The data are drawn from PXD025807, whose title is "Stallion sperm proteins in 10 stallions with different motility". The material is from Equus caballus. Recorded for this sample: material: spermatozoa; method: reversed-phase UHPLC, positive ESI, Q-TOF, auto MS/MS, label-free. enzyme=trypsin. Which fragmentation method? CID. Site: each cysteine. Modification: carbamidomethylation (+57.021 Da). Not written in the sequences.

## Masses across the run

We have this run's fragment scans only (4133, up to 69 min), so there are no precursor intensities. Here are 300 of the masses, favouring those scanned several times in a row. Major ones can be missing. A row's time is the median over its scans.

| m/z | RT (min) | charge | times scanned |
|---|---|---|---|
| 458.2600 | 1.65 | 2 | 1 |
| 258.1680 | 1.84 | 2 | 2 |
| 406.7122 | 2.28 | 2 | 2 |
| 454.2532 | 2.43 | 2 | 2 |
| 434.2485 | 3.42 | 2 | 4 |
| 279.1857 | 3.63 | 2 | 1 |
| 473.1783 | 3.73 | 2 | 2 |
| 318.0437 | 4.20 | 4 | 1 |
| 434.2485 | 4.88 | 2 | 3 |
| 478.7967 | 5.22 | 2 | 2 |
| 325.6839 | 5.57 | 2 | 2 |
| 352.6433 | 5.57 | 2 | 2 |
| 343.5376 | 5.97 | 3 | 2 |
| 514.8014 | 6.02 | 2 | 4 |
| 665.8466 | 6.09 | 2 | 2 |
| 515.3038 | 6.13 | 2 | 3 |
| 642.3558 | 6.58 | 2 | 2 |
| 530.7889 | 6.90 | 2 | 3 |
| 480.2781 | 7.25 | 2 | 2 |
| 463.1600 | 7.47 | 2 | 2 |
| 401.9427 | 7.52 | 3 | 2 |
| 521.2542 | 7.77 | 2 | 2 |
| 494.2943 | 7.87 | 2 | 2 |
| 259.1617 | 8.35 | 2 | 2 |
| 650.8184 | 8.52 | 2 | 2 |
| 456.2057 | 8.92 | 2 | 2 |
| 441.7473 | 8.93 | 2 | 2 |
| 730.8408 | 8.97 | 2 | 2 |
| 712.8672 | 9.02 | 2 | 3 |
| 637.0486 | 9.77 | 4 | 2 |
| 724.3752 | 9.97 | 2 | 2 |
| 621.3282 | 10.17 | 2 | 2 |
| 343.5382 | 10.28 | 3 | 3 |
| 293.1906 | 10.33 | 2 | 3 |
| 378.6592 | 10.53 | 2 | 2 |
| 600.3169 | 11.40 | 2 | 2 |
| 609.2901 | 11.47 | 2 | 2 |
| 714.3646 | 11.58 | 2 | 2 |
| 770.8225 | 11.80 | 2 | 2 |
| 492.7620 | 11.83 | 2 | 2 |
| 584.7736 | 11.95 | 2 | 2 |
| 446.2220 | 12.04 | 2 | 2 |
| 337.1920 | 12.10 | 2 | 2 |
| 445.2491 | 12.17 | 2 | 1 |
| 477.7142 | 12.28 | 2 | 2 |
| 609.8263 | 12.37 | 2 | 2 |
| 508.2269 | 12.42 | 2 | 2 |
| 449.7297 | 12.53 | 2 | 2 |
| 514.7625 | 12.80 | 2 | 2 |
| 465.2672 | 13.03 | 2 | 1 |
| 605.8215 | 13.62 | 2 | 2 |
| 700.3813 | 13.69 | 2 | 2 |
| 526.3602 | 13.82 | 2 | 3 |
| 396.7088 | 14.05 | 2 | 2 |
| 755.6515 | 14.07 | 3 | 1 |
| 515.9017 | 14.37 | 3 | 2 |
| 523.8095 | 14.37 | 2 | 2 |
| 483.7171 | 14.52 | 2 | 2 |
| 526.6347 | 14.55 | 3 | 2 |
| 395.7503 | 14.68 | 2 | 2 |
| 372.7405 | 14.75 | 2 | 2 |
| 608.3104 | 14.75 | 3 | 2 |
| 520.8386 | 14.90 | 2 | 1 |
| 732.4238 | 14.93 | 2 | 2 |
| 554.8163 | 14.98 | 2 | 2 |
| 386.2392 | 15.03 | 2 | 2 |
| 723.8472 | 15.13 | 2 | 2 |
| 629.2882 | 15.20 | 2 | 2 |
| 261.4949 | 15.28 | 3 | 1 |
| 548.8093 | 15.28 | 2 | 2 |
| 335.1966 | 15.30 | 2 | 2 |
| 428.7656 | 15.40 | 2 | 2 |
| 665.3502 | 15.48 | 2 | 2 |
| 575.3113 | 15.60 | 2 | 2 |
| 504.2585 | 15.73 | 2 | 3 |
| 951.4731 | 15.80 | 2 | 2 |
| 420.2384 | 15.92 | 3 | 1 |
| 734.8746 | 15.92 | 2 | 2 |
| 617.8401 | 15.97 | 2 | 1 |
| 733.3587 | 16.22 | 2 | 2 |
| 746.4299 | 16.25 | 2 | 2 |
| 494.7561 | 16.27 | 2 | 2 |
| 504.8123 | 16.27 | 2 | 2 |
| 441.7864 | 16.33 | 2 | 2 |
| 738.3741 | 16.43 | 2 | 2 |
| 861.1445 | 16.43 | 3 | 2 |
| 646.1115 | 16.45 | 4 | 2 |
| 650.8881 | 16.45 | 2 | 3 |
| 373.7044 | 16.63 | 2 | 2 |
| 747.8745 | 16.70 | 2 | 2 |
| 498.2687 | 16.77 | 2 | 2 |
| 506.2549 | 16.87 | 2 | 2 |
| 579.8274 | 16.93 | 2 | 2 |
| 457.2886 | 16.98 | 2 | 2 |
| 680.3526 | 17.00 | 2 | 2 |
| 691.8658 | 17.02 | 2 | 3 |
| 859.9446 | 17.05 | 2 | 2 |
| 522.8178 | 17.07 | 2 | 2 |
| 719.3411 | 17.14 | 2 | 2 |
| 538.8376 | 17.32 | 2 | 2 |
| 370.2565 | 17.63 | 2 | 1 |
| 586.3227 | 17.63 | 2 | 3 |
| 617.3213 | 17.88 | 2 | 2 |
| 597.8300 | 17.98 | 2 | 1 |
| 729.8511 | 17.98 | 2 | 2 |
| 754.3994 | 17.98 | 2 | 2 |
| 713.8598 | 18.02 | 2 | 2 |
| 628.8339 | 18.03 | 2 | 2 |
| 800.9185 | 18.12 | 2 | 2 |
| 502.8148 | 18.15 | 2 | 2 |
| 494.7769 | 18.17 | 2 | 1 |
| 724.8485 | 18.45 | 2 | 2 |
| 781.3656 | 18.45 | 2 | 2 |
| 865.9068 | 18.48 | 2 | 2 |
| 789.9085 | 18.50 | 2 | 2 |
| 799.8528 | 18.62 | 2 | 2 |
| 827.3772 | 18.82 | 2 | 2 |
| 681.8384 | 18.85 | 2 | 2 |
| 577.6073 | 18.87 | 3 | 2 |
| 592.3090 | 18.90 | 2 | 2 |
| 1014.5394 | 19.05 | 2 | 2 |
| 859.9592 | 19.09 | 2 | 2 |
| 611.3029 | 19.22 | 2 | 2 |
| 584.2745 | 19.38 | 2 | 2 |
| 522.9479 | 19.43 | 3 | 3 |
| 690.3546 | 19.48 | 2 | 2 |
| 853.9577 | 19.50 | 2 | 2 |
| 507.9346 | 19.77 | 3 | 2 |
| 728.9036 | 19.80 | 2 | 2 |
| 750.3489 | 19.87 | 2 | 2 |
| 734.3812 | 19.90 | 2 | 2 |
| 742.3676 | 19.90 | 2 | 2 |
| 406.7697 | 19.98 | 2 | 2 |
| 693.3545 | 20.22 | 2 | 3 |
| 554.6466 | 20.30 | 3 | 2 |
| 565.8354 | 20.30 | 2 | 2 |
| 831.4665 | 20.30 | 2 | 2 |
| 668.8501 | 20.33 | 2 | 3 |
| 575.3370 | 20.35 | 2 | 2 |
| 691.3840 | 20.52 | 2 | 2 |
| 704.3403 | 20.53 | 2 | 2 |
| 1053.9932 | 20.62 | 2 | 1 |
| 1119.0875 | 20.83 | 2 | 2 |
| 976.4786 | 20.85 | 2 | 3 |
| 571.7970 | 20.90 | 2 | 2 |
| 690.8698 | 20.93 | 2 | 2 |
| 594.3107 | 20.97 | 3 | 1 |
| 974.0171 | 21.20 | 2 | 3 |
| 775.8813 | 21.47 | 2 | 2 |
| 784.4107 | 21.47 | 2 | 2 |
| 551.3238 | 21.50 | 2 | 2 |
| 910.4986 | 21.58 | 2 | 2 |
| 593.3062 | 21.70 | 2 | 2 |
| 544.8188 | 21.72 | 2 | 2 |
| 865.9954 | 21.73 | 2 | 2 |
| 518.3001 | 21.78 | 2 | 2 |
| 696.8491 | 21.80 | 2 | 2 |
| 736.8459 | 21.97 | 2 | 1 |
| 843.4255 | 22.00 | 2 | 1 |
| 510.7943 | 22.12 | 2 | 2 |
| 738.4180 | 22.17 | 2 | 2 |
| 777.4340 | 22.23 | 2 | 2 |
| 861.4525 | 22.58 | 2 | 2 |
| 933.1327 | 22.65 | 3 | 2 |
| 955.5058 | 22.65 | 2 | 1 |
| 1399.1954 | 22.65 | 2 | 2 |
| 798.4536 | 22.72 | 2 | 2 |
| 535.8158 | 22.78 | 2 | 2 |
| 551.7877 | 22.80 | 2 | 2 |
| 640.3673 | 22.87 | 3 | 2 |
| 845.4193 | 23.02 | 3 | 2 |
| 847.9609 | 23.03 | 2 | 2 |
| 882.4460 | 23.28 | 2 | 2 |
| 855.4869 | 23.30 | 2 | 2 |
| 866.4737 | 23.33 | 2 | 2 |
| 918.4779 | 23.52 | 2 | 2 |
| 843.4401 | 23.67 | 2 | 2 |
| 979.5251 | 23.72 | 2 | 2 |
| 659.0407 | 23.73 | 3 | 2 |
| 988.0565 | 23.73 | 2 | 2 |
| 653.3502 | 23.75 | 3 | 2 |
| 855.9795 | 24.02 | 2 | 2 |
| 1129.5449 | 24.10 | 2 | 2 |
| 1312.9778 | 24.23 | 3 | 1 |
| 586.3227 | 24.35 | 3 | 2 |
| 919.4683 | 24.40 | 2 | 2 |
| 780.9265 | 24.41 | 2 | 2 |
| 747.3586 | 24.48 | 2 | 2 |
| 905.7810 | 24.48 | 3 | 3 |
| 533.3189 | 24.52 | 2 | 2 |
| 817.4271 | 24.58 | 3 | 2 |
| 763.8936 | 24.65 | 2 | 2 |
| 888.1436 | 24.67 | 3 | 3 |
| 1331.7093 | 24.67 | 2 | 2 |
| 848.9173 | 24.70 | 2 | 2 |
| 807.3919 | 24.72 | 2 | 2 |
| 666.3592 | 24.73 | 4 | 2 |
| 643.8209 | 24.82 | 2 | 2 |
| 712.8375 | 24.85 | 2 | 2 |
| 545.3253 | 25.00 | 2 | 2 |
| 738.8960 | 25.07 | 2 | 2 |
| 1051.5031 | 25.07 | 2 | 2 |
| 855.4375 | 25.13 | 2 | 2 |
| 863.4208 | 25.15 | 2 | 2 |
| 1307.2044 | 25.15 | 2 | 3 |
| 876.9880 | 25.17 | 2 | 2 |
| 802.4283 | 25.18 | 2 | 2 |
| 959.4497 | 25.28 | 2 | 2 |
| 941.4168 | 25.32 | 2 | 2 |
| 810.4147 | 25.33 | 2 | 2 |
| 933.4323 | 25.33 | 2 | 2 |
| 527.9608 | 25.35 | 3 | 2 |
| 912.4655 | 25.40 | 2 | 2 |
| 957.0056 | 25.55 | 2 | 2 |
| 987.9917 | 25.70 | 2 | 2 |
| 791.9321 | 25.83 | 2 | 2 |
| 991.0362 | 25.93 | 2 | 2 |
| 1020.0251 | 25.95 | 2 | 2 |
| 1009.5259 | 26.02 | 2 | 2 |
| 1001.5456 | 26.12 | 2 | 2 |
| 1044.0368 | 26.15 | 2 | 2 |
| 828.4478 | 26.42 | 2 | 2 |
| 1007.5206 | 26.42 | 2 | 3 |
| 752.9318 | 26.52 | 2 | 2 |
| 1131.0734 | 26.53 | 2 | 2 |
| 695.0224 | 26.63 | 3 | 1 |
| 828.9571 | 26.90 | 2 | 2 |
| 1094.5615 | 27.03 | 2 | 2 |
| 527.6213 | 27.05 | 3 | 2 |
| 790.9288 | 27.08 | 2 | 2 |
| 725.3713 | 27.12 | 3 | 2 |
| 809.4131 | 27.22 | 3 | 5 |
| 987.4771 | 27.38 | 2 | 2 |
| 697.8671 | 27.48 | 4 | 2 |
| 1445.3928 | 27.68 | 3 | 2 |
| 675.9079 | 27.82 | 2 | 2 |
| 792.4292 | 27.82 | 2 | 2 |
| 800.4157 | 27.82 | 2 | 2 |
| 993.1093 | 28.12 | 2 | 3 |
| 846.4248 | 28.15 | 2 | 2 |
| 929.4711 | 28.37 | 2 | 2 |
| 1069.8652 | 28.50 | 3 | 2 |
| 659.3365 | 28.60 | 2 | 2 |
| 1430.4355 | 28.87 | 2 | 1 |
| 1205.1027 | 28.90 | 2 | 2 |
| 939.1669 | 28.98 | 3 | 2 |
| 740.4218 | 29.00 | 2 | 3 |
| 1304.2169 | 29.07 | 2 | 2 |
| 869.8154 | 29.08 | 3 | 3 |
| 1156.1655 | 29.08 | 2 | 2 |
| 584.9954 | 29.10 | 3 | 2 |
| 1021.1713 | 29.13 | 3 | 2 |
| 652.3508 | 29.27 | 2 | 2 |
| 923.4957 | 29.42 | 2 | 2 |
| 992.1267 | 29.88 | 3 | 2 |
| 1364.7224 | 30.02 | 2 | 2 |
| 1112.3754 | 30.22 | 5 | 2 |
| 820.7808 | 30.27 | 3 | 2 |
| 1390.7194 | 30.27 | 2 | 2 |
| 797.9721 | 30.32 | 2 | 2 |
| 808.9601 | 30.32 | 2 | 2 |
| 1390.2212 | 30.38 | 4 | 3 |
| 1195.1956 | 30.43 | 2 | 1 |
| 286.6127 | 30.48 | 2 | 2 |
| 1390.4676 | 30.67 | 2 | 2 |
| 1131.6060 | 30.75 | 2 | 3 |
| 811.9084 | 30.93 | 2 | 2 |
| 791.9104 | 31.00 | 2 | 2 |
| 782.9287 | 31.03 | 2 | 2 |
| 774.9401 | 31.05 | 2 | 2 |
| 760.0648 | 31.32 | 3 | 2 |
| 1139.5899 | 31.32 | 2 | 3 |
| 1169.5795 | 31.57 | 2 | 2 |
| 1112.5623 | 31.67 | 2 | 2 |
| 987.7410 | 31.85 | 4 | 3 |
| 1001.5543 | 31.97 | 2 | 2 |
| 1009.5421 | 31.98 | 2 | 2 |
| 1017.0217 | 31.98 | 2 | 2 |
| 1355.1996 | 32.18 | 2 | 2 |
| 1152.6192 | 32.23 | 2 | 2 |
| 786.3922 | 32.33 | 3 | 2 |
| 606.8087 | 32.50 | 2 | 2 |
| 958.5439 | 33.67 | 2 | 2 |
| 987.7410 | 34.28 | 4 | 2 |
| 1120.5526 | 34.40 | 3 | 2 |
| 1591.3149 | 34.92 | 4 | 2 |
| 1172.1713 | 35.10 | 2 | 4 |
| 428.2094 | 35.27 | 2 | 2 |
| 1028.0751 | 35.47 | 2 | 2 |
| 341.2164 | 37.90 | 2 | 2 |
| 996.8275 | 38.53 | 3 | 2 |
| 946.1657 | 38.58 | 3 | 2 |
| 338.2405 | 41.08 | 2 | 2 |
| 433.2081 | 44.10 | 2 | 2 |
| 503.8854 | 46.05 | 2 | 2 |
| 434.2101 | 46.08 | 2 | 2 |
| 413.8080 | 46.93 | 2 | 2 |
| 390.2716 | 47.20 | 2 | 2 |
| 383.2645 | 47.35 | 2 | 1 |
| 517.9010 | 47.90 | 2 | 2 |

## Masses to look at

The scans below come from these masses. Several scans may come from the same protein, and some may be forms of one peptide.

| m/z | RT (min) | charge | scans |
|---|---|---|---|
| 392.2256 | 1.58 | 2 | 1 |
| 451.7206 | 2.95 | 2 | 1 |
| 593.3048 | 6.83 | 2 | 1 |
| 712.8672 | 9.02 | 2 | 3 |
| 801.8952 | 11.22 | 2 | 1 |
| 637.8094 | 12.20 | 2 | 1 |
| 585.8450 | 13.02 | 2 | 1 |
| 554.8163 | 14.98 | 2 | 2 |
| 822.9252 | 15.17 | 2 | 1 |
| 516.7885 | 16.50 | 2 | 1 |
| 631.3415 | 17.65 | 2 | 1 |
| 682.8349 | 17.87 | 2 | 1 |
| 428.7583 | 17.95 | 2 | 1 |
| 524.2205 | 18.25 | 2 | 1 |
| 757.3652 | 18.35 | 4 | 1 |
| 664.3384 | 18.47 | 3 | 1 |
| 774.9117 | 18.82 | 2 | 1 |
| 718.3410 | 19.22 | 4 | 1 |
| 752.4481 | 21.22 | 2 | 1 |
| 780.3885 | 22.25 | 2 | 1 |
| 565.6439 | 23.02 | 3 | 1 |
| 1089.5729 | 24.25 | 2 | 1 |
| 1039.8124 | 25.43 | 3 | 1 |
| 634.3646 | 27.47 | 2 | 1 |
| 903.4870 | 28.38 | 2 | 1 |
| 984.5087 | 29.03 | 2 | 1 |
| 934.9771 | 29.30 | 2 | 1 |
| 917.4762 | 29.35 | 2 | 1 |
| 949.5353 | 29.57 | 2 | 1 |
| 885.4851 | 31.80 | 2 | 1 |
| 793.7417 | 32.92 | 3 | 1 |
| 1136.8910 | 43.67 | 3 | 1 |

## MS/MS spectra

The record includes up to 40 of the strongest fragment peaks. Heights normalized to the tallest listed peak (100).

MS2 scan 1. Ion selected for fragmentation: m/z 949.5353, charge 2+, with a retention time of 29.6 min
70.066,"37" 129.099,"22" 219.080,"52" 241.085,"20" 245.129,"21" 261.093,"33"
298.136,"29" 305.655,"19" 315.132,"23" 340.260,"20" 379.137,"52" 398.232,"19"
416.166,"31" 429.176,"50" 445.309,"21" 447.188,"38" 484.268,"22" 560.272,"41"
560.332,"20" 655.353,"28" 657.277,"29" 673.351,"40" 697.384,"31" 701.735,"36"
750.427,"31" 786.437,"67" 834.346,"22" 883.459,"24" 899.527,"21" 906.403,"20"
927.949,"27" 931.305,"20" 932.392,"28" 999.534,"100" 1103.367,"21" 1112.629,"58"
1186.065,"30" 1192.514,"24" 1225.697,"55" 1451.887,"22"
Sequences that fit:
- DLSMILLLPNEVDGLKK 90%
From: Serpin domain-containing protein (LOC100051301, F6WFZ5)
Peak assignments: 999.534: y9; 786.437: b7; 1112.629: y10; 1225.697: y11; 219.080: internal-SM; 429.176: b4-H2O; 560.272: b5; 673.351: b6; 447.188: b4; 70.066: imm P; 298.136: b3-H2O; 655.353: b6-H2O; 1451.887: y13; 445.309: y4; 899.527: b8; 245.129: internal-MI; 560.332: y5

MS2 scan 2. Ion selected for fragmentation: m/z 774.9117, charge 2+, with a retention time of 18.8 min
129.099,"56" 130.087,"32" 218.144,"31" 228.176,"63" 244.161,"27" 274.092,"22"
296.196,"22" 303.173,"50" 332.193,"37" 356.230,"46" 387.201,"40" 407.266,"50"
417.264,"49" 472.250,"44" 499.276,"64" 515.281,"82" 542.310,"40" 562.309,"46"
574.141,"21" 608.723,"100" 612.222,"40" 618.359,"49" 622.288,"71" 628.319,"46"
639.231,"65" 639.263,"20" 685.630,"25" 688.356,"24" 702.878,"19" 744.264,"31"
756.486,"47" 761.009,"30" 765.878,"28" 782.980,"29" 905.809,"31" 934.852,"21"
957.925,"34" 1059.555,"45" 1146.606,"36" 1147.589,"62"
Sequences that fit:
- AFLASAAYLTHQQK 60%
From: NADH dehydrogenase [ubiquinone] 1 beta subcomplex subunit 9 (NDUFB9, F7CIH7), if the peptide is right
Peak assignments: 1059.555: y9; 472.250: b5-H2O; 332.193: b3; 1146.606: b11; 130.087: y1-NH3

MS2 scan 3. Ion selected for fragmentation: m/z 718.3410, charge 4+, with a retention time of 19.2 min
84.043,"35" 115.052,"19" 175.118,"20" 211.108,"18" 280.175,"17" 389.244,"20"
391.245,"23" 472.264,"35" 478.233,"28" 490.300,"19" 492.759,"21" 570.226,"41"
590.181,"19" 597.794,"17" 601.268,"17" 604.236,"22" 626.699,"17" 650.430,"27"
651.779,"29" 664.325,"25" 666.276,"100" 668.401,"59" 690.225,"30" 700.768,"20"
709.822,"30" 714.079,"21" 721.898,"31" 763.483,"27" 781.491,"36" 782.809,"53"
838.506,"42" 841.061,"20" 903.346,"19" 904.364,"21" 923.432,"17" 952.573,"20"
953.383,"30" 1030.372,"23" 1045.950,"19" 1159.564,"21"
Sequences that fit:
- IRPITSIGQVQNYMEHHCNNSTDR 90%
From: Sperm acrosome associated 9 (SPACA9, A0A5F5Q2M0)
Peak assignments: 668.401: b6; 838.506: b8; 781.491: b7; 84.043: imm E-H2O; 763.483: b7-H2O; 391.245: b7^2+; 714.079: precursor-NH3^4+; 175.118: y1; 700.768: y11^2+; 903.346: y14^2+

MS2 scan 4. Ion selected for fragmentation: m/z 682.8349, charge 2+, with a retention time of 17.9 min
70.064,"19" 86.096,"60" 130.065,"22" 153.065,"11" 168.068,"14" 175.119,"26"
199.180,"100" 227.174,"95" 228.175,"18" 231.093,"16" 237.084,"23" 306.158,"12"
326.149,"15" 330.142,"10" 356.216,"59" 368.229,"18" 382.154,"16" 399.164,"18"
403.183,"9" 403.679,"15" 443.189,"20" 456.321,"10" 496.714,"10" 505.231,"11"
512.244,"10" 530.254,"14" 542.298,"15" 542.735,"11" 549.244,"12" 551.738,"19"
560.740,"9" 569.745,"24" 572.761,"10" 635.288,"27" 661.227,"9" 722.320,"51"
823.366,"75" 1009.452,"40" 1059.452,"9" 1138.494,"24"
Sequences that fit:
- LIEWTSSQNMR 99%
From: a variant or close relative of Serpin domain-containing protein (LOC100051301, F6WFZ5)
Peak assignments: 199.180: a2; 227.174: b2; 823.366: y7; 86.096: imm L/I; 356.216: b3; 722.320: y6; 1009.452: y8; 635.288: y5; 175.119: y1; 569.745: y9^2+; 1138.494: y9; 228.175: b2 iso1; 403.679: y7-NH3^2+; 542.298: b4; 306.158: y2; 505.231: y8^2+; 496.714: y8-NH3^2+; 330.142: internal-SQN; 403.183: y3-NH3; 560.740: y9-H2O^2+

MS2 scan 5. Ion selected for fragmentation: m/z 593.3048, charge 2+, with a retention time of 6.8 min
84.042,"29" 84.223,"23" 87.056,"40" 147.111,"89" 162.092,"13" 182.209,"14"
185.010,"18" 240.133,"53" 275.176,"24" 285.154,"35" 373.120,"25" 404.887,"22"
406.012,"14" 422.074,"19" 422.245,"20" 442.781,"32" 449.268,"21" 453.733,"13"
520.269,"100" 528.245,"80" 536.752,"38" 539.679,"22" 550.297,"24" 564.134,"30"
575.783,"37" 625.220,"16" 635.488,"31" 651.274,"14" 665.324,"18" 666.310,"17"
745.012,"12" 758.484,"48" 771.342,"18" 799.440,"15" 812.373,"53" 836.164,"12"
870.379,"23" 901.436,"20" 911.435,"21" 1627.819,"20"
Sequences that fit:
- LGNVHDQFQK 99%
From: Serpin domain-containing protein (LOC100051301, F6WFZ5)
Peak assignments: 147.111: y1; 528.245: y9-NH3^2+; 87.056: imm N; 536.752: y9^2+; 285.154: b3; 275.176: y2; 550.297: y4; 911.435: b8; 422.245: y3; 901.436: y7; 665.324: y5

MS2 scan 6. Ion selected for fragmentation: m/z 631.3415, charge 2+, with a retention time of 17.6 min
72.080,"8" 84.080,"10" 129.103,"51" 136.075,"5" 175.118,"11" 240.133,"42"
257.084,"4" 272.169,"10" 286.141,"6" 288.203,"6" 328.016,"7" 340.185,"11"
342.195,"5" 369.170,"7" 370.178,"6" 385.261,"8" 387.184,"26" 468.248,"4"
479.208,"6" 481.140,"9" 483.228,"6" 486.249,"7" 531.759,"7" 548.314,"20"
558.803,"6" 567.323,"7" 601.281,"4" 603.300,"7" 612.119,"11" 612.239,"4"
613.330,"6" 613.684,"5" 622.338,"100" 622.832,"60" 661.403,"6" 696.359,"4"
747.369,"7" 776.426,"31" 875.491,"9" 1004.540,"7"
Sequences that fit:
- EKEVDLYLPR 99%
From: a variant or close relative of Serpin domain-containing protein (LOC100051301, F6WFZ5)
Peak assignments: 622.338: precursor-H2O^2+; 622.832: precursor-NH3^2+; 240.133: b2-H2O; 776.426: y6; 387.184: b3; 548.314: y4; 175.118: y1; 272.169: y2; 84.080: imm K-NH3; 875.491: y7; 385.261: y3; 72.080: imm V; 369.170: b3-H2O; 1004.540: y8; 486.249: b4; 661.403: y5; 136.075: imm Y; 468.248: b4-H2O; 601.281: b5; 696.359: b6-H2O

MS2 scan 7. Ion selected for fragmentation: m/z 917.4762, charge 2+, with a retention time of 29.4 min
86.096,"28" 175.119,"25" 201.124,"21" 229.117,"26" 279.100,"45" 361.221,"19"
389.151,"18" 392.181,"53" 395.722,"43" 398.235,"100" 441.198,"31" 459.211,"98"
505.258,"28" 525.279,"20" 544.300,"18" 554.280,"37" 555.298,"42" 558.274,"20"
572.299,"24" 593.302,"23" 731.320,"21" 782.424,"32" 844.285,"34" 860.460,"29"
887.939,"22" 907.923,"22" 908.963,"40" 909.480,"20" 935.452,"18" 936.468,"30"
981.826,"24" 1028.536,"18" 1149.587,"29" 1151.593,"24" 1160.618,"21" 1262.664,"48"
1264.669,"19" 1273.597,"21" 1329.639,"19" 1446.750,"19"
Sequences that fit:
- DLETIINVFHQYSVR 95%
From: Protein S100-A9 (LOC100061598, A0A9L0SI33)
Peak assignments: 459.211: b4; 1262.664: y10; 908.963: precursor-NH3^2+; 554.280: b5-H2O; 441.198: b4-H2O; 936.468: y7; 1149.587: y9; 86.096: imm L/I; 229.117: b2; 175.119: y1; 572.299: b5; 201.124: a2; 361.221: y3; 1028.536: b9-NH3; 544.300: a5

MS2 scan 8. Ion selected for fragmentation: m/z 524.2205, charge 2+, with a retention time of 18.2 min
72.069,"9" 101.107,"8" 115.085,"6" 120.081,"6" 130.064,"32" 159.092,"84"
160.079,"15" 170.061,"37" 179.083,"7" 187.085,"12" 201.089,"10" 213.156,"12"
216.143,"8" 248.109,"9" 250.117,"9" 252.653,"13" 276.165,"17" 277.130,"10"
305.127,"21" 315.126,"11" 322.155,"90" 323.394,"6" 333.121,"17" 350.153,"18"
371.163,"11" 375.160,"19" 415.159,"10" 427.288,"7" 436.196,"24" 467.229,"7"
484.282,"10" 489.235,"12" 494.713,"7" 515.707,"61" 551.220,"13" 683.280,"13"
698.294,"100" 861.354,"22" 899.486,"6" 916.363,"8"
Sequences that fit:
- WYFDCTR 99%
From: Fibronectin type-II domain-containing protein (A0A3Q2I719)
Peak assignments: 698.294: y5; 322.155: a2; 159.092: imm W; 515.707: precursor-NH3^2+; 436.196: y3; 861.354: y6; 350.153: b2; 276.165: y2; 551.220: y4; 120.081: imm F

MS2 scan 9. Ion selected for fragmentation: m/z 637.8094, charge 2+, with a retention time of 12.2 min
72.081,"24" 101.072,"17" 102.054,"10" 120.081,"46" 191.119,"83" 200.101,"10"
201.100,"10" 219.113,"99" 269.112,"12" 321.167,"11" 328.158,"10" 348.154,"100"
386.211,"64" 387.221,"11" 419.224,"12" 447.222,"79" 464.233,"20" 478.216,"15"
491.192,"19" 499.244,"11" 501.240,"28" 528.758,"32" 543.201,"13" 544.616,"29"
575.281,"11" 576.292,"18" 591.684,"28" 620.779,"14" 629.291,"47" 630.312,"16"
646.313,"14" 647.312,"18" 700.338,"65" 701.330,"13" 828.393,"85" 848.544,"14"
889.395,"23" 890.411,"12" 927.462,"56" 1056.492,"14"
Sequences that fit:
- AFEVQAQDPNR 99%
From: Solute carrier family 2, facilitated glucose transporter member 3 (SLC2A3, A0A9L0RYT5)
Peak assignments: 348.154: b3; 219.113: b2; 828.393: y7; 191.119: a2; 447.222: b4; 700.338: y6; 386.211: y3; 927.462: y8; 629.291: y5; 120.081: imm F; 528.758: y9^2+; 501.240: y4; 72.081: imm V; 889.395: b8; 464.233: y8^2+; 101.072: imm Q; 1056.492: y9; 646.313: b6; 575.281: b5; 102.054: imm E; 328.158: internal-QAQ; 201.100: b2-H2O; 200.101: internal-QA

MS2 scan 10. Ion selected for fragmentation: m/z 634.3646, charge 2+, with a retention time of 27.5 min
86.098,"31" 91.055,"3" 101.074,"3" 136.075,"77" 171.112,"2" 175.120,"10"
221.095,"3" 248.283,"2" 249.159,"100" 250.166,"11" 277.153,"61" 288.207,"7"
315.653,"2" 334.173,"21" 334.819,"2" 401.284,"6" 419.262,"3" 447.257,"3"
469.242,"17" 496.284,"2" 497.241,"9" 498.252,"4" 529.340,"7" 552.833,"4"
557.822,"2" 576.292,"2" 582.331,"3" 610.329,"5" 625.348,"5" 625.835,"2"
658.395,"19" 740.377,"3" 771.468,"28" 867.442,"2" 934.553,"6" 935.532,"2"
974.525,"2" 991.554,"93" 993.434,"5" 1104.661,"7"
Sequences that fit:
- YLYGIRVEVR 70%
From: 1-acyl-sn-glycerol-3-phosphate acyltransferase (AGPAT1, A0A3Q2IAY5), if the peptide is right
Peak assignments: 249.159: a2; 991.554: y8; 136.075: imm Y; 277.153: b2; 86.098: imm L/I; 771.468: y6; 334.173: internal-LYG; 658.395: y5; 469.242: a4; 175.120: y1; 497.241: b4; 1104.661: y9; 625.348: precursor-H2O^2+; 610.329: b5; 552.833: y9^2+; 447.257: internal-LYGI; 582.331: a5; 974.525: y8-NH3; 496.284: y8^2+; 171.112: internal-GI

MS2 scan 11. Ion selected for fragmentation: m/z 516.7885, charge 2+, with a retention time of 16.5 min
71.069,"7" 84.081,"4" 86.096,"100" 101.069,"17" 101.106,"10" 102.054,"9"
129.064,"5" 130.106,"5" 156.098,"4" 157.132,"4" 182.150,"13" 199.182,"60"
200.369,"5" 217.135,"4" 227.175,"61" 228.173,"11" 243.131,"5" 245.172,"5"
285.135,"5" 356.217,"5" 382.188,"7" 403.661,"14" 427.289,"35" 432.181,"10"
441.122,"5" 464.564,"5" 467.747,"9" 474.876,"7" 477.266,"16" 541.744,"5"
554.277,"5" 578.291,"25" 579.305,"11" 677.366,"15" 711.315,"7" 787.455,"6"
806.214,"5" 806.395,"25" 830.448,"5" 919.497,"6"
Sequences that fit:
- ILEVPYNGK 95%
From: Serpin domain-containing protein (LOC100057342, A0A9L0RBA5)
Peak assignments: 86.096: imm L/I; 227.175: b2; 199.182: a2; 578.291: y5; 806.395: y7; 677.366: y6; 101.106: imm K; 102.054: imm E; 919.497: y8; 356.217: b3; 243.131: internal-LE; 84.081: imm K-NH3

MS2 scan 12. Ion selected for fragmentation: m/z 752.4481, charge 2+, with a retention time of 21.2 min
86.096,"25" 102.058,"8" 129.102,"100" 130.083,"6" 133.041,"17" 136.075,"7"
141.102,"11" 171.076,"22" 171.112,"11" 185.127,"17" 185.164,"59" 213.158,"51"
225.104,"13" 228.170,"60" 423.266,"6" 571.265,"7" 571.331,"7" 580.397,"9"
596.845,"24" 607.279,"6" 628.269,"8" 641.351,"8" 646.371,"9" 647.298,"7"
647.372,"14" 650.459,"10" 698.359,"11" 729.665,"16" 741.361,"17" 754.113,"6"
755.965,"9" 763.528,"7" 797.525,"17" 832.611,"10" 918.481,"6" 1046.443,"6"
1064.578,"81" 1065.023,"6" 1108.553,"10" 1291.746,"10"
Sequences that fit:
- VIVKPLLLGCTYK 99%
From: Zonadhesin (ZAN, A0A9L0S0J2)
Peak assignments: 129.102: y1-H2O; 1064.578: y9; 228.170: internal-VK; 185.164: a2; 213.158: b2; 86.096: imm L/I; 596.845: y10^2+; 133.041: imm C(cam); 741.361: y6; 171.112: internal-LG; 650.459: b6; 1291.746: y11; 646.371: y11^2+; 628.269: y5; 571.265: y4; 136.075: imm Y

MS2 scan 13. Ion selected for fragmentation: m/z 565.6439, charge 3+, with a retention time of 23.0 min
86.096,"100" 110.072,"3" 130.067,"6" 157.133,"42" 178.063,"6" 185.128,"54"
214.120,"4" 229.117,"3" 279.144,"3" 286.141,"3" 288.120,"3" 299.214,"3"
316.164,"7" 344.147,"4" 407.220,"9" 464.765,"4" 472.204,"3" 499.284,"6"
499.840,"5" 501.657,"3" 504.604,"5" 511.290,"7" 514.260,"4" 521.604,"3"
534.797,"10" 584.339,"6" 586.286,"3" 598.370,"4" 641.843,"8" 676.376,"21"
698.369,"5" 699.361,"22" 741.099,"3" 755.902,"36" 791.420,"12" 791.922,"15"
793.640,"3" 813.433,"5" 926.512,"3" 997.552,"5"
Sequences that fit:
- LALDDVAALHGPIAYR 99%
From: L-amino-acid oxidase (IL4I1, A0A5F5PJ15)
Peak assignments: 86.096: imm L/I; 185.128: b2; 157.133: a2; 755.902: y14^2+; 699.361: y13^2+; 676.376: y6; 791.922: y15^2+ iso1; 791.420: y15^2+; 534.797: y10^2+; 407.220: y7^2+; 641.843: y12^2+; 499.284: y9^2+; 584.339: y11^2+; 997.552: y9; 813.433: y7; 698.369: b7; 344.147: internal-LDD; 229.117: internal-LD; 110.072: imm H; 286.141: internal-DVA; 926.512: y8

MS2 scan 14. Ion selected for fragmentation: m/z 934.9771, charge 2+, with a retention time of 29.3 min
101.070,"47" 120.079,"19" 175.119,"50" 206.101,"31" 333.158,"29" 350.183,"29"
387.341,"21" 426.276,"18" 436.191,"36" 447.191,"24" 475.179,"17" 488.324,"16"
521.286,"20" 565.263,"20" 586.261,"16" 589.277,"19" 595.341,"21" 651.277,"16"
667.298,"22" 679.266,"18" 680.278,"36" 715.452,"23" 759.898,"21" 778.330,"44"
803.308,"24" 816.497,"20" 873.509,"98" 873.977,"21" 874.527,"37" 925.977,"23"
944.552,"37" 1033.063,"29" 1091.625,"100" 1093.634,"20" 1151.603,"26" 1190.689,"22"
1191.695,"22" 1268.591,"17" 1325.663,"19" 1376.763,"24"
Sequences that fit:
- FGQCWVFAGTLNTVLR 99%
From: protein-glutamine gamma-glutamyltransferase (TGM3, F6YMM5)
Peak assignments: 1091.625: y10; 873.509: y8; 175.119: y1; 101.070: imm Q; 778.330: b6; 944.552: y9; 333.158: b3; 1376.763: y12; 715.452: y6; 925.977: precursor-H2O^2+; 1191.695: y11 iso1; 1190.689: y11; 759.898: y13-H2O^2+; 816.497: y7; 120.079: imm F; 679.266: b5; 475.179: b4-H2O; 488.324: y4

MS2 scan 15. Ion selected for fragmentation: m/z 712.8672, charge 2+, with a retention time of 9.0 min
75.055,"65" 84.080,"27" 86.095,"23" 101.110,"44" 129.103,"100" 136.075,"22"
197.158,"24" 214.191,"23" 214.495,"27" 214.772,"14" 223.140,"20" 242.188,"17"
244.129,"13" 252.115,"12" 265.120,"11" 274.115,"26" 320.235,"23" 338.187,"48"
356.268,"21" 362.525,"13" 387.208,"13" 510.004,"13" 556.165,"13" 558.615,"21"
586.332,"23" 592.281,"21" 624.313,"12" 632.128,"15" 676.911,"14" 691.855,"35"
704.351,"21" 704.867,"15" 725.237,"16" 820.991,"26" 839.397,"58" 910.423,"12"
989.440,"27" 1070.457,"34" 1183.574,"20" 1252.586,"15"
Sequences that fit:
- KLICATNGQTYR 99%
From: Kazal-like domain-containing protein (LOC102149479, A0A9L0S0X5)
Peak assignments: 839.397: y7; 338.187: y2; 1070.457: y9; 84.080: imm K-NH3; 586.332: b5; 214.191: a2; 86.095: imm L/I; 136.075: imm Y; 704.351: precursor-NH3^2+; 592.281: y10^2+; 1183.574: y10; 242.188: b2; 387.208: internal-LIC; 624.313: y5; 910.423: y8

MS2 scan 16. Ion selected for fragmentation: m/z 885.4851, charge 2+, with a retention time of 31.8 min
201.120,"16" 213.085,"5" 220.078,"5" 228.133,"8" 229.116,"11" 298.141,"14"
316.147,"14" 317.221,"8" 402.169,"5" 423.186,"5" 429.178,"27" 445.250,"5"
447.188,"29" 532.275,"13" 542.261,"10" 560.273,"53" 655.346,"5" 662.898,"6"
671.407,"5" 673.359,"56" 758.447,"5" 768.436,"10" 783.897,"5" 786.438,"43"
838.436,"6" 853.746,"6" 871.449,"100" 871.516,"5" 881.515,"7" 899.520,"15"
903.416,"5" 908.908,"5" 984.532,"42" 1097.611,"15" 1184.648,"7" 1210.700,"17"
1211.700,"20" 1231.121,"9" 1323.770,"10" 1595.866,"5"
Relative to scan 1, this peptide measures about 128.10 Da lighter. Recurring here: that scan's b4, b5, b6, b7 and b8. Shifted by that mass: that scan's y9 to 871.449 (y8 here), y10 to 984.532 (y9 here), y11 to 1097.611 (y10 here), y13 to 1323.770 (y12 here).
Sequences that fit:
- DLSMILLLPNEVDGLK 99%
From: Serpin domain-containing protein (LOC100051301, F6WFZ5)
Peak assignments: 871.449: y8; 673.359: b6; 560.273: b5; 786.438: b7; 984.532: y9; 447.188: b4; 429.178: b4-H2O; 1211.700: y11 iso1; 1210.700: y11; 201.120: a2; 899.520: b8; 1097.611: y10; 316.147: b3; 298.141: b3-H2O; 532.275: a5; 229.116: b2; 768.436: b7-H2O; 542.261: b5-H2O; 1323.770: y12; 317.221: y3; 881.515: b8-H2O; 655.346: b6-H2O; 758.447: a7

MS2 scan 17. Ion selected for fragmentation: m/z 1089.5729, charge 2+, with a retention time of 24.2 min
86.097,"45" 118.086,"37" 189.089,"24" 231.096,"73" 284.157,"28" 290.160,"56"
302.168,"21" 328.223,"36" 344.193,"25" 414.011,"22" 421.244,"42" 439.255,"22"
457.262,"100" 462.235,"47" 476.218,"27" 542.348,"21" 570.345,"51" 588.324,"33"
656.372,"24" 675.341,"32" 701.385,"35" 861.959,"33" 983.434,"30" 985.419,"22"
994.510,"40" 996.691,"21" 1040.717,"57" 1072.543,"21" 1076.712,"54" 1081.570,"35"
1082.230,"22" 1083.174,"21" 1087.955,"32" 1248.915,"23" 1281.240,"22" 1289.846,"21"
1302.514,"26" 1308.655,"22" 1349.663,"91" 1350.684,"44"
Sequences that fit:
- LLTELMKPTDAYELSIANR 90%
From: Serpin domain-containing protein (LOC100051301, F6WFZ5)
Peak assignments: 457.262: b4; 1349.663: y12; 570.345: b5; 86.097: imm L/I; 328.223: b3; 701.385: b6; 675.341: y12^2+; 656.372: y6-NH3; 439.255: b4-H2O; 542.348: a5

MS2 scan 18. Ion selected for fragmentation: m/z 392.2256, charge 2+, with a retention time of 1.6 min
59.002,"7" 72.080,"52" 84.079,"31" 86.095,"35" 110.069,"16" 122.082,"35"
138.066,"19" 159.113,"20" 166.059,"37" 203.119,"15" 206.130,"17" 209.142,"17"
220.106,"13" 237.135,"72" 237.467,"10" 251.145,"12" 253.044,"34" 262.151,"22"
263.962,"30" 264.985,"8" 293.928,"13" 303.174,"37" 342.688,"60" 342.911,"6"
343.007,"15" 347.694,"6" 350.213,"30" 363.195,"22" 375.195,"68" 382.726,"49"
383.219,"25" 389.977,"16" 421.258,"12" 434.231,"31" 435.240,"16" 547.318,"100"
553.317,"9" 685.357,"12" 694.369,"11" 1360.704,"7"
Sequences that fit:
- VHIATSR 99%
From: L-amino-acid oxidase (IL4I1, A0A5F5PJ15)
Peak assignments: 547.318: y5; 237.135: b2; 342.688: y6^2+; 72.080: imm V; 86.095: imm L/I; 434.231: y4; 350.213: b3; 383.219: precursor-H2O^2+; 262.151: y2; 363.195: y3; 209.142: a2; 110.069: imm H; 421.258: b4

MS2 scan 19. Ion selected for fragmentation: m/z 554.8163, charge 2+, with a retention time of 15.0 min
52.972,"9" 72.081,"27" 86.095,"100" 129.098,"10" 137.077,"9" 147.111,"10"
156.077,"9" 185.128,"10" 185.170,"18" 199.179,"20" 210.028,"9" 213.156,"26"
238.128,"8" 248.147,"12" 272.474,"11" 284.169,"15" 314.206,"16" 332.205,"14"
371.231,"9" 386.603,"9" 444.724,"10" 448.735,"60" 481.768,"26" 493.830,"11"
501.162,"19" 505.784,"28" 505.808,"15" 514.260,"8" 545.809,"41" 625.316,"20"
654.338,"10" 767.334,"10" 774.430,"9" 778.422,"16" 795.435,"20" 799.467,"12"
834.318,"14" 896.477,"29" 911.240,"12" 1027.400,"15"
Sequences that fit:
- VLTGIFGHHK 99%
From: Jacalin-type lectin domain-containing protein (A0A3Q2KS55)
Peak assignments: 86.095: imm L/I; 448.735: y8^2+; 545.809: precursor-H2O^2+; 896.477: y8; 72.081: imm V; 481.768: b9^2+; 213.156: b2; 625.316: y5; 795.435: y7; 314.206: b3; 284.169: y2; 147.111: y1; 371.231: b4

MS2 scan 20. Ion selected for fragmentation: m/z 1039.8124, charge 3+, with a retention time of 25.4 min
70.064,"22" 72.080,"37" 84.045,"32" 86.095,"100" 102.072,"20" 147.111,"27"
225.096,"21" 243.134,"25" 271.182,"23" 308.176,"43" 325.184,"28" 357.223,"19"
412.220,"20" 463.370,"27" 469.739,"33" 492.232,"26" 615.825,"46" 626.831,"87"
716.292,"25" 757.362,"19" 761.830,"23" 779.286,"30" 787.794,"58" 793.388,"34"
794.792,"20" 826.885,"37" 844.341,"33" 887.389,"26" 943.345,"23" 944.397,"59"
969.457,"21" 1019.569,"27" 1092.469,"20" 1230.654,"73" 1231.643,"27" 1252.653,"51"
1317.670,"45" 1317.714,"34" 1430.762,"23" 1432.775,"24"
Sequences that fit:
- SHSENLCDVDCQELLSPNLLSTINCAK 90%
From: Lysozyme B (LYZB, A0A077SA08)
Peak assignments: 86.095: imm L/I; 1230.654: y11; 944.397: b16^2+; 787.794: b13^2+; 615.825: y11^2+; 1317.670: y12; 72.080: imm V; 793.388: y7; 844.341: b14^2+; 84.045: imm E-H2O; 779.286: b13-NH3^2+; 325.184: internal-PNL; 147.111: y1; 1019.569: y9; 492.232: y4; 243.134: internal-EL; 943.345: b8; 1430.762: y13; 70.064: imm P; 225.096: b2; 412.220: internal-LSPN

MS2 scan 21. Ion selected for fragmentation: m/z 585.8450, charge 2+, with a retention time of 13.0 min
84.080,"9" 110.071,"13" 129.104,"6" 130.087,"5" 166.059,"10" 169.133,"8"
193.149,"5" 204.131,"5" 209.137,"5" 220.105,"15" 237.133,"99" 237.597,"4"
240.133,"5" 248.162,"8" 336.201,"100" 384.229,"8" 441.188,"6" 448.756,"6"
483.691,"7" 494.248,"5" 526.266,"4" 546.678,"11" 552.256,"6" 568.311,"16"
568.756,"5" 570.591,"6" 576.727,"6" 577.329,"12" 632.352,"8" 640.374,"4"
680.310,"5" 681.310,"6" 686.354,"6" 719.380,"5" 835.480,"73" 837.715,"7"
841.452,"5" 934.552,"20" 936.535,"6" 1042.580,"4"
Sequences that fit:
- VHVPVIGGHAGK 90%
From: Malate dehydrogenase (MDH2, F6TYW4)
Peak assignments: 336.201: b3; 237.133: b2; 835.480: y9; 934.552: y10; 110.071: imm H; 577.329: precursor-NH3^2+; 84.080: imm K-NH3; 448.756: b9^2+; 204.131: y2; 209.137: a2; 130.087: y1-NH3; 526.266: y6

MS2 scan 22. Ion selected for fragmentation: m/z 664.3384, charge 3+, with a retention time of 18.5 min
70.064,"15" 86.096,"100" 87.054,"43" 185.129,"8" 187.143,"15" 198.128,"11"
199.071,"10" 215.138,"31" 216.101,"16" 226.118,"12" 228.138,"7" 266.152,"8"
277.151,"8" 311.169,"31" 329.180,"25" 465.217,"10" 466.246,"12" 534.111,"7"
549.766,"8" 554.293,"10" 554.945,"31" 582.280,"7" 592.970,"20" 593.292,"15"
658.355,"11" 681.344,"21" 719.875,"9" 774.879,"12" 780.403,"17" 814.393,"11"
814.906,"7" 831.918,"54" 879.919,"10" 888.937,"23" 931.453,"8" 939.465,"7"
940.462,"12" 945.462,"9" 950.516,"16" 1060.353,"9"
Sequences that fit:
- ITNPQMQDLGLVQSPHGR 99%
From: BPI fold-containing family A member 1 (LOC100068890, F7AX88)
Peak assignments: 86.096: imm L/I; 831.918: y15^2+; 87.054: imm N; 215.138: b2; 311.169: b3-H2O; 554.945: y15^3+; 329.180: b3; 888.937: y16^2+; 681.344: y6; 780.403: y7; 950.516: y9; 187.143: a2; 70.064: imm P; 774.879: y14-NH3^2+; 466.246: y4; 226.118: internal-PQ; 554.293: b5; 277.151: y5^2+; 939.465: y17^2+

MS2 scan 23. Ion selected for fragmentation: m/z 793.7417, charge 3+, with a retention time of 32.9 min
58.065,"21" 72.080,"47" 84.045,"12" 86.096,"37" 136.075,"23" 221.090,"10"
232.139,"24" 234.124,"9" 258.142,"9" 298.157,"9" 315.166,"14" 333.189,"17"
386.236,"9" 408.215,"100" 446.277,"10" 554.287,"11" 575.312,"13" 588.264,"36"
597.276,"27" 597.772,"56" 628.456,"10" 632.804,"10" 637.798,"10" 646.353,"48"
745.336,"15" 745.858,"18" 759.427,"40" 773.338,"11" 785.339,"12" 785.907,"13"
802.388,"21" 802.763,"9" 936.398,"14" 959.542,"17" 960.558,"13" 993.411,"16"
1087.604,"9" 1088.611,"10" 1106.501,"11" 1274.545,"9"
Sequences that fit:
- AHGLCYAYGLSVQSILAELTGR 99%
From: Pyruvate dehydrogenase E1 component subunit alpha (PDHA2, A0A5F5PZG6)
Peak assignments: 646.353: y6; 72.080: imm V; 759.427: y7; 86.096: imm L/I; 588.264: b11-H2O^2+; 597.276: b11^2+; 232.139: y2; 136.075: imm Y; 802.388: b15-NH3^2+; 959.542: y9; 333.189: y3; 993.411: b9; 745.336: b14-H2O^2+; 936.398: b8; 315.166: y6-NH3^2+; 575.312: y5; 84.045: imm E-H2O; 773.338: b7; 1106.501: b10; 221.090: internal-YG; 446.277: y4; 1088.611: y10 iso1; 637.798: b12-H2O^2+; 258.142: internal-GLS; 1087.604: y10

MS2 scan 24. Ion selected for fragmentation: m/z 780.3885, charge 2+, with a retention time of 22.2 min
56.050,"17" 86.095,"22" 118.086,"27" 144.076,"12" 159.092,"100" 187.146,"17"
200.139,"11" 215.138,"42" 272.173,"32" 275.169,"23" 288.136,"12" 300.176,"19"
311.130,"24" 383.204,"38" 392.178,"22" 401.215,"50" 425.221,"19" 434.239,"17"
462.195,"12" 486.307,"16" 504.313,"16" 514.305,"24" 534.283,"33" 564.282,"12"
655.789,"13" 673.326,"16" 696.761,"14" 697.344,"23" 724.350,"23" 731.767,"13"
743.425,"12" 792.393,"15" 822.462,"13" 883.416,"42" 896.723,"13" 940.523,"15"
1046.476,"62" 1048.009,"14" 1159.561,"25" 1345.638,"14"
Sequences that fit:
- ITWIYDAYTGTQK 99%
From: protein-glutamine gamma-glutamyltransferase (TGM3, F6YMM5)
Peak assignments: 159.092: imm W; 1046.476: y9; 401.215: b3; 883.416: y8; 215.138: b2; 383.204: b3-H2O; 534.283: y5; 1159.561: y10; 514.305: b4; 697.344: y6; 275.169: y2; 86.095: imm L/I; 392.178: internal-IYD; 187.146: a2; 486.307: a4; 673.326: y11^2+; 792.393: b6; 1345.638: y11; 564.282: internal-TWIY

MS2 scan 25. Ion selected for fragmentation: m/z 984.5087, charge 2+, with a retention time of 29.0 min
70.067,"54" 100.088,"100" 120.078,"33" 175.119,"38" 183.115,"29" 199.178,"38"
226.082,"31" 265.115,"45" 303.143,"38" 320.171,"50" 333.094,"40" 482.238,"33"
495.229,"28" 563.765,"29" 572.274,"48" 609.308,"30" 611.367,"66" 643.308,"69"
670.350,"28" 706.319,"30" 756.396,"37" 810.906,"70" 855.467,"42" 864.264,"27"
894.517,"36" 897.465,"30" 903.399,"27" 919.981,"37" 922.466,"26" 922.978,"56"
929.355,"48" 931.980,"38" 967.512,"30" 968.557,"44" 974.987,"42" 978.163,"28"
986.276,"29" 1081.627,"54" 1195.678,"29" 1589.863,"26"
Sequences that fit:
- FMTSGLSYILVIAPGNER 90%
From: Thioredoxin domain-containing protein 3 (NME8, F7A1E6)
Peak assignments: 643.308: y6; 70.067: imm P; 1081.627: y10; 572.274: y5; 968.557: y9; 855.467: y8; 175.119: y1; 756.396: y7; 120.078: imm F; 706.319: b7-H2O

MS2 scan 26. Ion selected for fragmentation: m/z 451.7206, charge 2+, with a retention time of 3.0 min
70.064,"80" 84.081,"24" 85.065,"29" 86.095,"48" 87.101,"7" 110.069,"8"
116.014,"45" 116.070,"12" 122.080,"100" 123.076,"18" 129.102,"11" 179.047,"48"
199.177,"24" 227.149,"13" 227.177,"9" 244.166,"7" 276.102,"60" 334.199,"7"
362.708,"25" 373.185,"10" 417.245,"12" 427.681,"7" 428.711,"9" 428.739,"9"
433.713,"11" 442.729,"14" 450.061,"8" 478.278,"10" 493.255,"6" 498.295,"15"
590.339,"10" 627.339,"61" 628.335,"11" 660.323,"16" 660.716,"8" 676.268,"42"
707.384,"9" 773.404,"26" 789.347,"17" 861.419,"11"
Sequences that fit:
- IIRDEPC 95%
From: Serine protease inhibitor Kazal-type 1 (F7D216)
Peak assignments: 70.064: imm P; 627.339: b5; 276.102: y2; 179.047: y1; 86.095: imm L/I; 676.268: y5; 362.708: b6^2+; 199.177: a2; 789.347: y6; 498.295: b4; 227.177: b2; 707.384: b6-NH3

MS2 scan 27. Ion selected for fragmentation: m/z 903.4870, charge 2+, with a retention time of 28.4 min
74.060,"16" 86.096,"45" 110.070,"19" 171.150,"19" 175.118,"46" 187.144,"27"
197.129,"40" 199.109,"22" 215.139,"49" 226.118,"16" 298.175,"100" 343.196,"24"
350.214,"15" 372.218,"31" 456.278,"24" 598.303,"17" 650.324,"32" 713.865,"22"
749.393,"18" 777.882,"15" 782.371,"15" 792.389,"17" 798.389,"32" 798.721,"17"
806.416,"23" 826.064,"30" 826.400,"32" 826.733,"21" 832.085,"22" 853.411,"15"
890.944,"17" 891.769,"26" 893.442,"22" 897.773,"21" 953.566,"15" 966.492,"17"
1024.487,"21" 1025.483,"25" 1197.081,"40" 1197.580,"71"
Sequences that fit:
- ATAVLAVDVIASSFGQTR 90%
From: Arginase (ARG2, F6XH34)
Peak assignments: 175.118: y1; 86.096: imm L/I; 343.196: b4; 456.278: b5; 966.492: y9; 226.118: b3-H2O; 74.060: imm T; 853.411: y8; 782.371: y7; 953.566: b10
Looks chimeric with: LTTPTYGDLNHLVSATMSGVTTCLR (3+, m/z 903.45): 215.139: b2; 650.324: y5; 749.393: y6; 806.416: y7; 893.442: y8; 1024.487: y9

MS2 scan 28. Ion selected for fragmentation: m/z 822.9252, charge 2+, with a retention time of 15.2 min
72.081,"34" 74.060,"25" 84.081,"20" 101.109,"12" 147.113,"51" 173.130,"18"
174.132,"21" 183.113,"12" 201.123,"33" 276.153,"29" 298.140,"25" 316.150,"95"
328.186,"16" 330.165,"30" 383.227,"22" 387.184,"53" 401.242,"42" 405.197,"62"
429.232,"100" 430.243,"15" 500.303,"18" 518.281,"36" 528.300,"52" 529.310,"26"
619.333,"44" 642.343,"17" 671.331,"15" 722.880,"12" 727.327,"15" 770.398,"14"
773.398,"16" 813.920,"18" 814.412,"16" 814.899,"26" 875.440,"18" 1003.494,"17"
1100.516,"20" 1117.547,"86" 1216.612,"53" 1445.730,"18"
Sequences that fit:
- VTDLVNQQQTLEEK 99%
From: Outer dense fiber protein 2 (ODF2, A0A3Q2H439)
Peak assignments: 429.232: b4; 316.150: b3; 1117.547: y9; 405.197: y3; 1216.612: y10; 387.184: y3-H2O; 528.300: b5; 147.113: y1; 619.333: y5; 518.281: y4; 72.081: imm V; 201.123: b2; 330.165: internal-TDL; 276.153: y2; 74.060: imm T; 298.140: b3-H2O; 84.081: imm K-NH3; 1100.516: y9-NH3; 875.440: y7; 500.303: a5; 173.130: a2; 813.920: precursor-H2O^2+; 642.343: b6; 1003.494: y8; 328.186: internal-DLV; 814.412: precursor-NH3^2+; 773.398: y13^2+; 770.398: b7; 183.113: b2-H2O

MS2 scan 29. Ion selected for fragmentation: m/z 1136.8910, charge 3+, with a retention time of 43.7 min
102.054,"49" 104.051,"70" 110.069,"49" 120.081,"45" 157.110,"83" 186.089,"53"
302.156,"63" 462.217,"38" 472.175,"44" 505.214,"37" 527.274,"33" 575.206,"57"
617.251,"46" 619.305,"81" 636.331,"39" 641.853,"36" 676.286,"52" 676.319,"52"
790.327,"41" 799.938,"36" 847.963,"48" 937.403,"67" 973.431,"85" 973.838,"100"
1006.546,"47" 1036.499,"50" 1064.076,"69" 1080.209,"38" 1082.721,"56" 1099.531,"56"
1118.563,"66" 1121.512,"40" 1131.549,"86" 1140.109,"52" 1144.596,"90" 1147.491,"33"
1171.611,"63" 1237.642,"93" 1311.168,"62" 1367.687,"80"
Sequences that fit:
- IGMMGWNFGQFEEGILNISLAVLDHSLNFR 60%
From: protein-glutamine gamma-glutamyltransferase (TGM3, F6YMM5), if the peptide is right
Peak assignments: 619.305: y5-NH3; 104.051: imm M; 937.403: b8; 302.156: b3; 1171.611: y10; 676.286: b6; 110.069: imm H; 102.054: imm E; 847.963: y15-NH3^2+; 120.081: imm F; 790.327: b7; 636.331: y5; 505.214: internal-GWNF; 799.938: y14^2+

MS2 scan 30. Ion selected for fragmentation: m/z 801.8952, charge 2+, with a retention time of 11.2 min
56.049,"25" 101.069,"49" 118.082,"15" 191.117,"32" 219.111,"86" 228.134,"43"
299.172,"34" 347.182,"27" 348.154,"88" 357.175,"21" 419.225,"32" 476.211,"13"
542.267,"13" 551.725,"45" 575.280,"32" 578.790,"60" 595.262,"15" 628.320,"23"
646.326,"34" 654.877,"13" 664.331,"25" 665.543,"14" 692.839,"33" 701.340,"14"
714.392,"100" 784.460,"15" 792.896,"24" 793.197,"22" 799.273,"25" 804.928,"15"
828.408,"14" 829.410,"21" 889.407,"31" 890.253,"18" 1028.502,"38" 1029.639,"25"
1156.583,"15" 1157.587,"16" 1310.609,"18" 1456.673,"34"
Compared with scan 9, this peptide measures about 328.17 Da heavier. Shared peaks include that scan's b2, b3, b5, b6 and b8. Moved by the same mass, divided by the ion's charge: scan 9's y3 to 714.392 (y6 here), y4 to 829.410 (y7 here), y6 to 1028.502 (y9 here), y7 to 1156.583 (y10 here), y8^2+ to 628.320 (y11^2+ here).
Sequences that fit:
- AFEVQAQDPNRAEK 99%
From: Solute carrier family 2, facilitated glucose transporter member 3 (SLC2A3, A0A9L0RYT5)
Peak assignments: 714.392: y6; 348.154: b3; 219.111: b2; 578.790: y10^2+; 101.069: imm Q; 228.134: internal-VQ; 1028.502: y9; 299.172: internal-VQA; 1456.673: b13; 646.326: b6; 692.839: y12^2+; 191.117: a2; 575.280: b5; 889.407: b8; 664.331: b12^2+; 792.896: precursor-H2O^2+; 628.320: y11^2+; 357.175: internal-EVQ; 829.410: y7; 1310.609: b12-NH3; 1157.587: y10 iso1; 1156.583: y10

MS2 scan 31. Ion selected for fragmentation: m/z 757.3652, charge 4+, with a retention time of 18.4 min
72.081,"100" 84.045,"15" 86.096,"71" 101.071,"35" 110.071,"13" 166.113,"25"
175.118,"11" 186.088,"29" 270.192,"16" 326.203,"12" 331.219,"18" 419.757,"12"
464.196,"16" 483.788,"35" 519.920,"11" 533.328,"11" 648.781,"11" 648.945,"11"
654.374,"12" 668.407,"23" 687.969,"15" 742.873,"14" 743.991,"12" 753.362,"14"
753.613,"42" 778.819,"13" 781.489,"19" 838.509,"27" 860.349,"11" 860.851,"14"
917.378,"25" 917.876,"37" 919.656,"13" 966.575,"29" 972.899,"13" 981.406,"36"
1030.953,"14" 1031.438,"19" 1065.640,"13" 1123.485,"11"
Relative to scan 3, the neutral mass is about 156.10 Da heavier. Shared peaks include scan 3's b6, b7, b8 and y1. Moved by the same mass, divided by the ion's charge: scan 3's y11^2+ to 778.819 (y12^2+ here), y14^2+ to 981.406 (y15^2+ here).
Sequences that fit:
- IRPITSIGQVQNYMEHHCNNSTDRR 99%
From: Sperm acrosome associated 9 (SPACA9, A0A5F5Q2M0)
Peak assignments: 72.081: imm V; 86.096: imm L/I; 917.876: y14^2+ iso1; 981.406: y15^2+; 483.788: b9^2+; 101.071: imm Q; 966.575: b9; 186.088: internal-GQ; 838.509: b8; 917.378: y14^2+; 166.113: y2^2+; 668.407: b6; 781.489: b7; 331.219: y2; 270.192: b2; 84.045: imm E-H2O; 860.851: y13^2+ iso1; 1030.953: y16^2+; 1065.640: b10; 110.071: imm H; 778.819: y12^2+; 972.899: y15-NH3^2+; 419.757: b8^2+; 654.374: b12^2+; 175.118: y1; 533.328: b10^2+; 648.781: y10^2+; 860.349: y13^2+; 1123.485: y18^2+

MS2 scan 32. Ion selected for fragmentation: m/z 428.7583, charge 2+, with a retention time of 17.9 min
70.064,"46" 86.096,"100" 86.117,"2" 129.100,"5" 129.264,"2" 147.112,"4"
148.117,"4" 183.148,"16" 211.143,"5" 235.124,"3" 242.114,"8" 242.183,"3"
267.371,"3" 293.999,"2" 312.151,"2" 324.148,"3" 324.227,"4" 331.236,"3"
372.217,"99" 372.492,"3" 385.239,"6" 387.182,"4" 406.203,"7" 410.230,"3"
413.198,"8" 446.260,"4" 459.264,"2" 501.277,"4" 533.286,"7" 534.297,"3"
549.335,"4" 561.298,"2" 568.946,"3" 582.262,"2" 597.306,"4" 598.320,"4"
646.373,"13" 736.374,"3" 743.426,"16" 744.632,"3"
Sequences that fit:
- LPLSDALK 99%
From: BPI fold-containing family A member 1 (LOC100068890, F7AX88)
Peak assignments: 86.096: imm L/I; 372.217: y7^2+; 70.064: imm P; 743.426: y7; 183.148: a2; 646.373: y6; 413.198: internal-PLSD; 533.286: y5; 211.143: b2; 324.227: b3; 147.112: y1; 446.260: y4; 331.236: y3; 242.183: y2-H2O

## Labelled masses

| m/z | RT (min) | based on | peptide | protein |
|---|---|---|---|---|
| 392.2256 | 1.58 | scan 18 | VHIATSR | IL4I1 |
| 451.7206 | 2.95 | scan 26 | IIRDEPC | Serine protease inhibitor Kazal-type 1 (F7D216) |
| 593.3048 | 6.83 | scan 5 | LGNVHDQFQK | Serpin domain-containing protein (F6WFZ5) |
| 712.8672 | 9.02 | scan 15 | KLICATNGQTYR | Kazal-like domain-containing protein (A0A9L0S0X5) |
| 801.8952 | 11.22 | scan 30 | AFEVQAQDPNRAEK | SLC2A3 |
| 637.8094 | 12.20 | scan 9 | AFEVQAQDPNR | SLC2A3 |
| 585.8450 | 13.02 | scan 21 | VHVPVIGGHAGK | MDH2 |
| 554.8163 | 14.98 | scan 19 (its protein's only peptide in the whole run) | VLTGIFGHHK | Jacalin-type lectin domain-containing protein (A0A3Q2KS55) (rests on one peptide) |
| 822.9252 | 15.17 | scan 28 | VTDLVNQQQTLEEK | ODF2 |
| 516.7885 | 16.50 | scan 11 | ILEVPYNGK | Serpin domain-containing protein (A0A9L0RBA5) |
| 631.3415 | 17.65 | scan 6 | EKEVDLYLPR | a variant or close relative of Serpin domain-containing protein (F6WFZ5) |
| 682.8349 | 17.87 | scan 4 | LIEWTSSQNMR | a variant or close relative of Serpin domain-containing protein (F6WFZ5) |
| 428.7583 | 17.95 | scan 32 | LPLSDALK | BPI fold-containing family A member 1 (F7AX88) |
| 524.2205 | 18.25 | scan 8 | WYFDCTR | Fibronectin type-II domain-containing protein (A0A3Q2I719) |
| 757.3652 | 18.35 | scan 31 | IRPITSIGQVQNYMEHHCNNSTDRR | SPACA9 |
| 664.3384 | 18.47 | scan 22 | ITNPQMQDLGLVQSPHGR | BPI fold-containing family A member 1 (F7AX88) |
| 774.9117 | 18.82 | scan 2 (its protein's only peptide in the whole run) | AFLASAAYLTHQQK (uncertain) | NDUFB9, if the peptide is right (rests on one peptide) |
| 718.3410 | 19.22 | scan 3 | IRPITSIGQVQNYMEHHCNNSTDR | SPACA9 |
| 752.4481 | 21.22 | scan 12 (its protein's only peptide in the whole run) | VIVKPLLLGCTYK | ZAN (rests on one peptide) |
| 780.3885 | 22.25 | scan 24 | ITWIYDAYTGTQK | TGM3 |
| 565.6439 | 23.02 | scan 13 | LALDDVAALHGPIAYR | IL4I1 |
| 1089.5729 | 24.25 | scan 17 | LLTELMKPTDAYELSIANR | Serpin domain-containing protein (F6WFZ5) |
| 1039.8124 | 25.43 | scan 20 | SHSENLCDVDCQELLSPNLLSTINCAK | LYZB |
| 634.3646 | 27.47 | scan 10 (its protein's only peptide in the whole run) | YLYGIRVEVR (uncertain) | AGPAT1, if the peptide is right (rests on one peptide) |
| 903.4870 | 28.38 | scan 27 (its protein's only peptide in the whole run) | ATAVLAVDVIASSFGQTR | ARG2 (rests on one peptide) |
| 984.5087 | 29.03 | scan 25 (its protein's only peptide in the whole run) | FMTSGLSYILVIAPGNER | NME8 (rests on one peptide) |
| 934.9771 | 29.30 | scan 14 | FGQCWVFAGTLNTVLR | TGM3 |
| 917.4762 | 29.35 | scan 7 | DLETIINVFHQYSVR | Protein S100-A9 (A0A9L0SI33) |
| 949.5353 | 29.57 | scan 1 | DLSMILLLPNEVDGLKK | Serpin domain-containing protein (F6WFZ5) |
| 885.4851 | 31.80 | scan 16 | DLSMILLLPNEVDGLK | Serpin domain-containing protein (F6WFZ5) |
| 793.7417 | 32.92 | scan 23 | AHGLCYAYGLSVQSILAELTGR | PDHA2 |
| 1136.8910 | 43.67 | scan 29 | IGMMGWNFGQFEEGILNISLAVLDHSLNFR (uncertain) | TGM3, if the peptide is right |

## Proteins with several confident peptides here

- Scans 1, 4, 5, 6, 16 and 17: 6 peptides of Serpin domain-containing protein (LOC100051301, F6WFZ5) or of its close relatives.
- Scans 3 and 31: 2 peptides of Sperm acrosome associated 9 (SPACA9, A0A5F5Q2M0). These scans cover residues 40-64 of its 168 residues.
- Scans 9 and 30: 2 peptides of Solute carrier family 2, facilitated glucose transporter member 3 (SLC2A3, A0A9L0RYT5). These scans cover residues 480-493 of its 512 residues.
- Scans 13 and 18: 2 peptides of L-amino-acid oxidase (IL4I1, A0A5F5PJ15). These scans cover residues 321-327 and 440-455 of its 581 residues.
- Scans 14 and 24: 2 peptides of protein-glutamine gamma-glutamyltransferase (TGM3, F6YMM5). These scans cover residues 271-286 and 399-411 of its 694 residues. Scan 29 may belong here too.
- Scans 22 and 32: 2 peptides of BPI fold-containing family A member 1 (LOC100068890, F7AX88). These scans cover residues 89-96 and 127-144 of its 268 residues.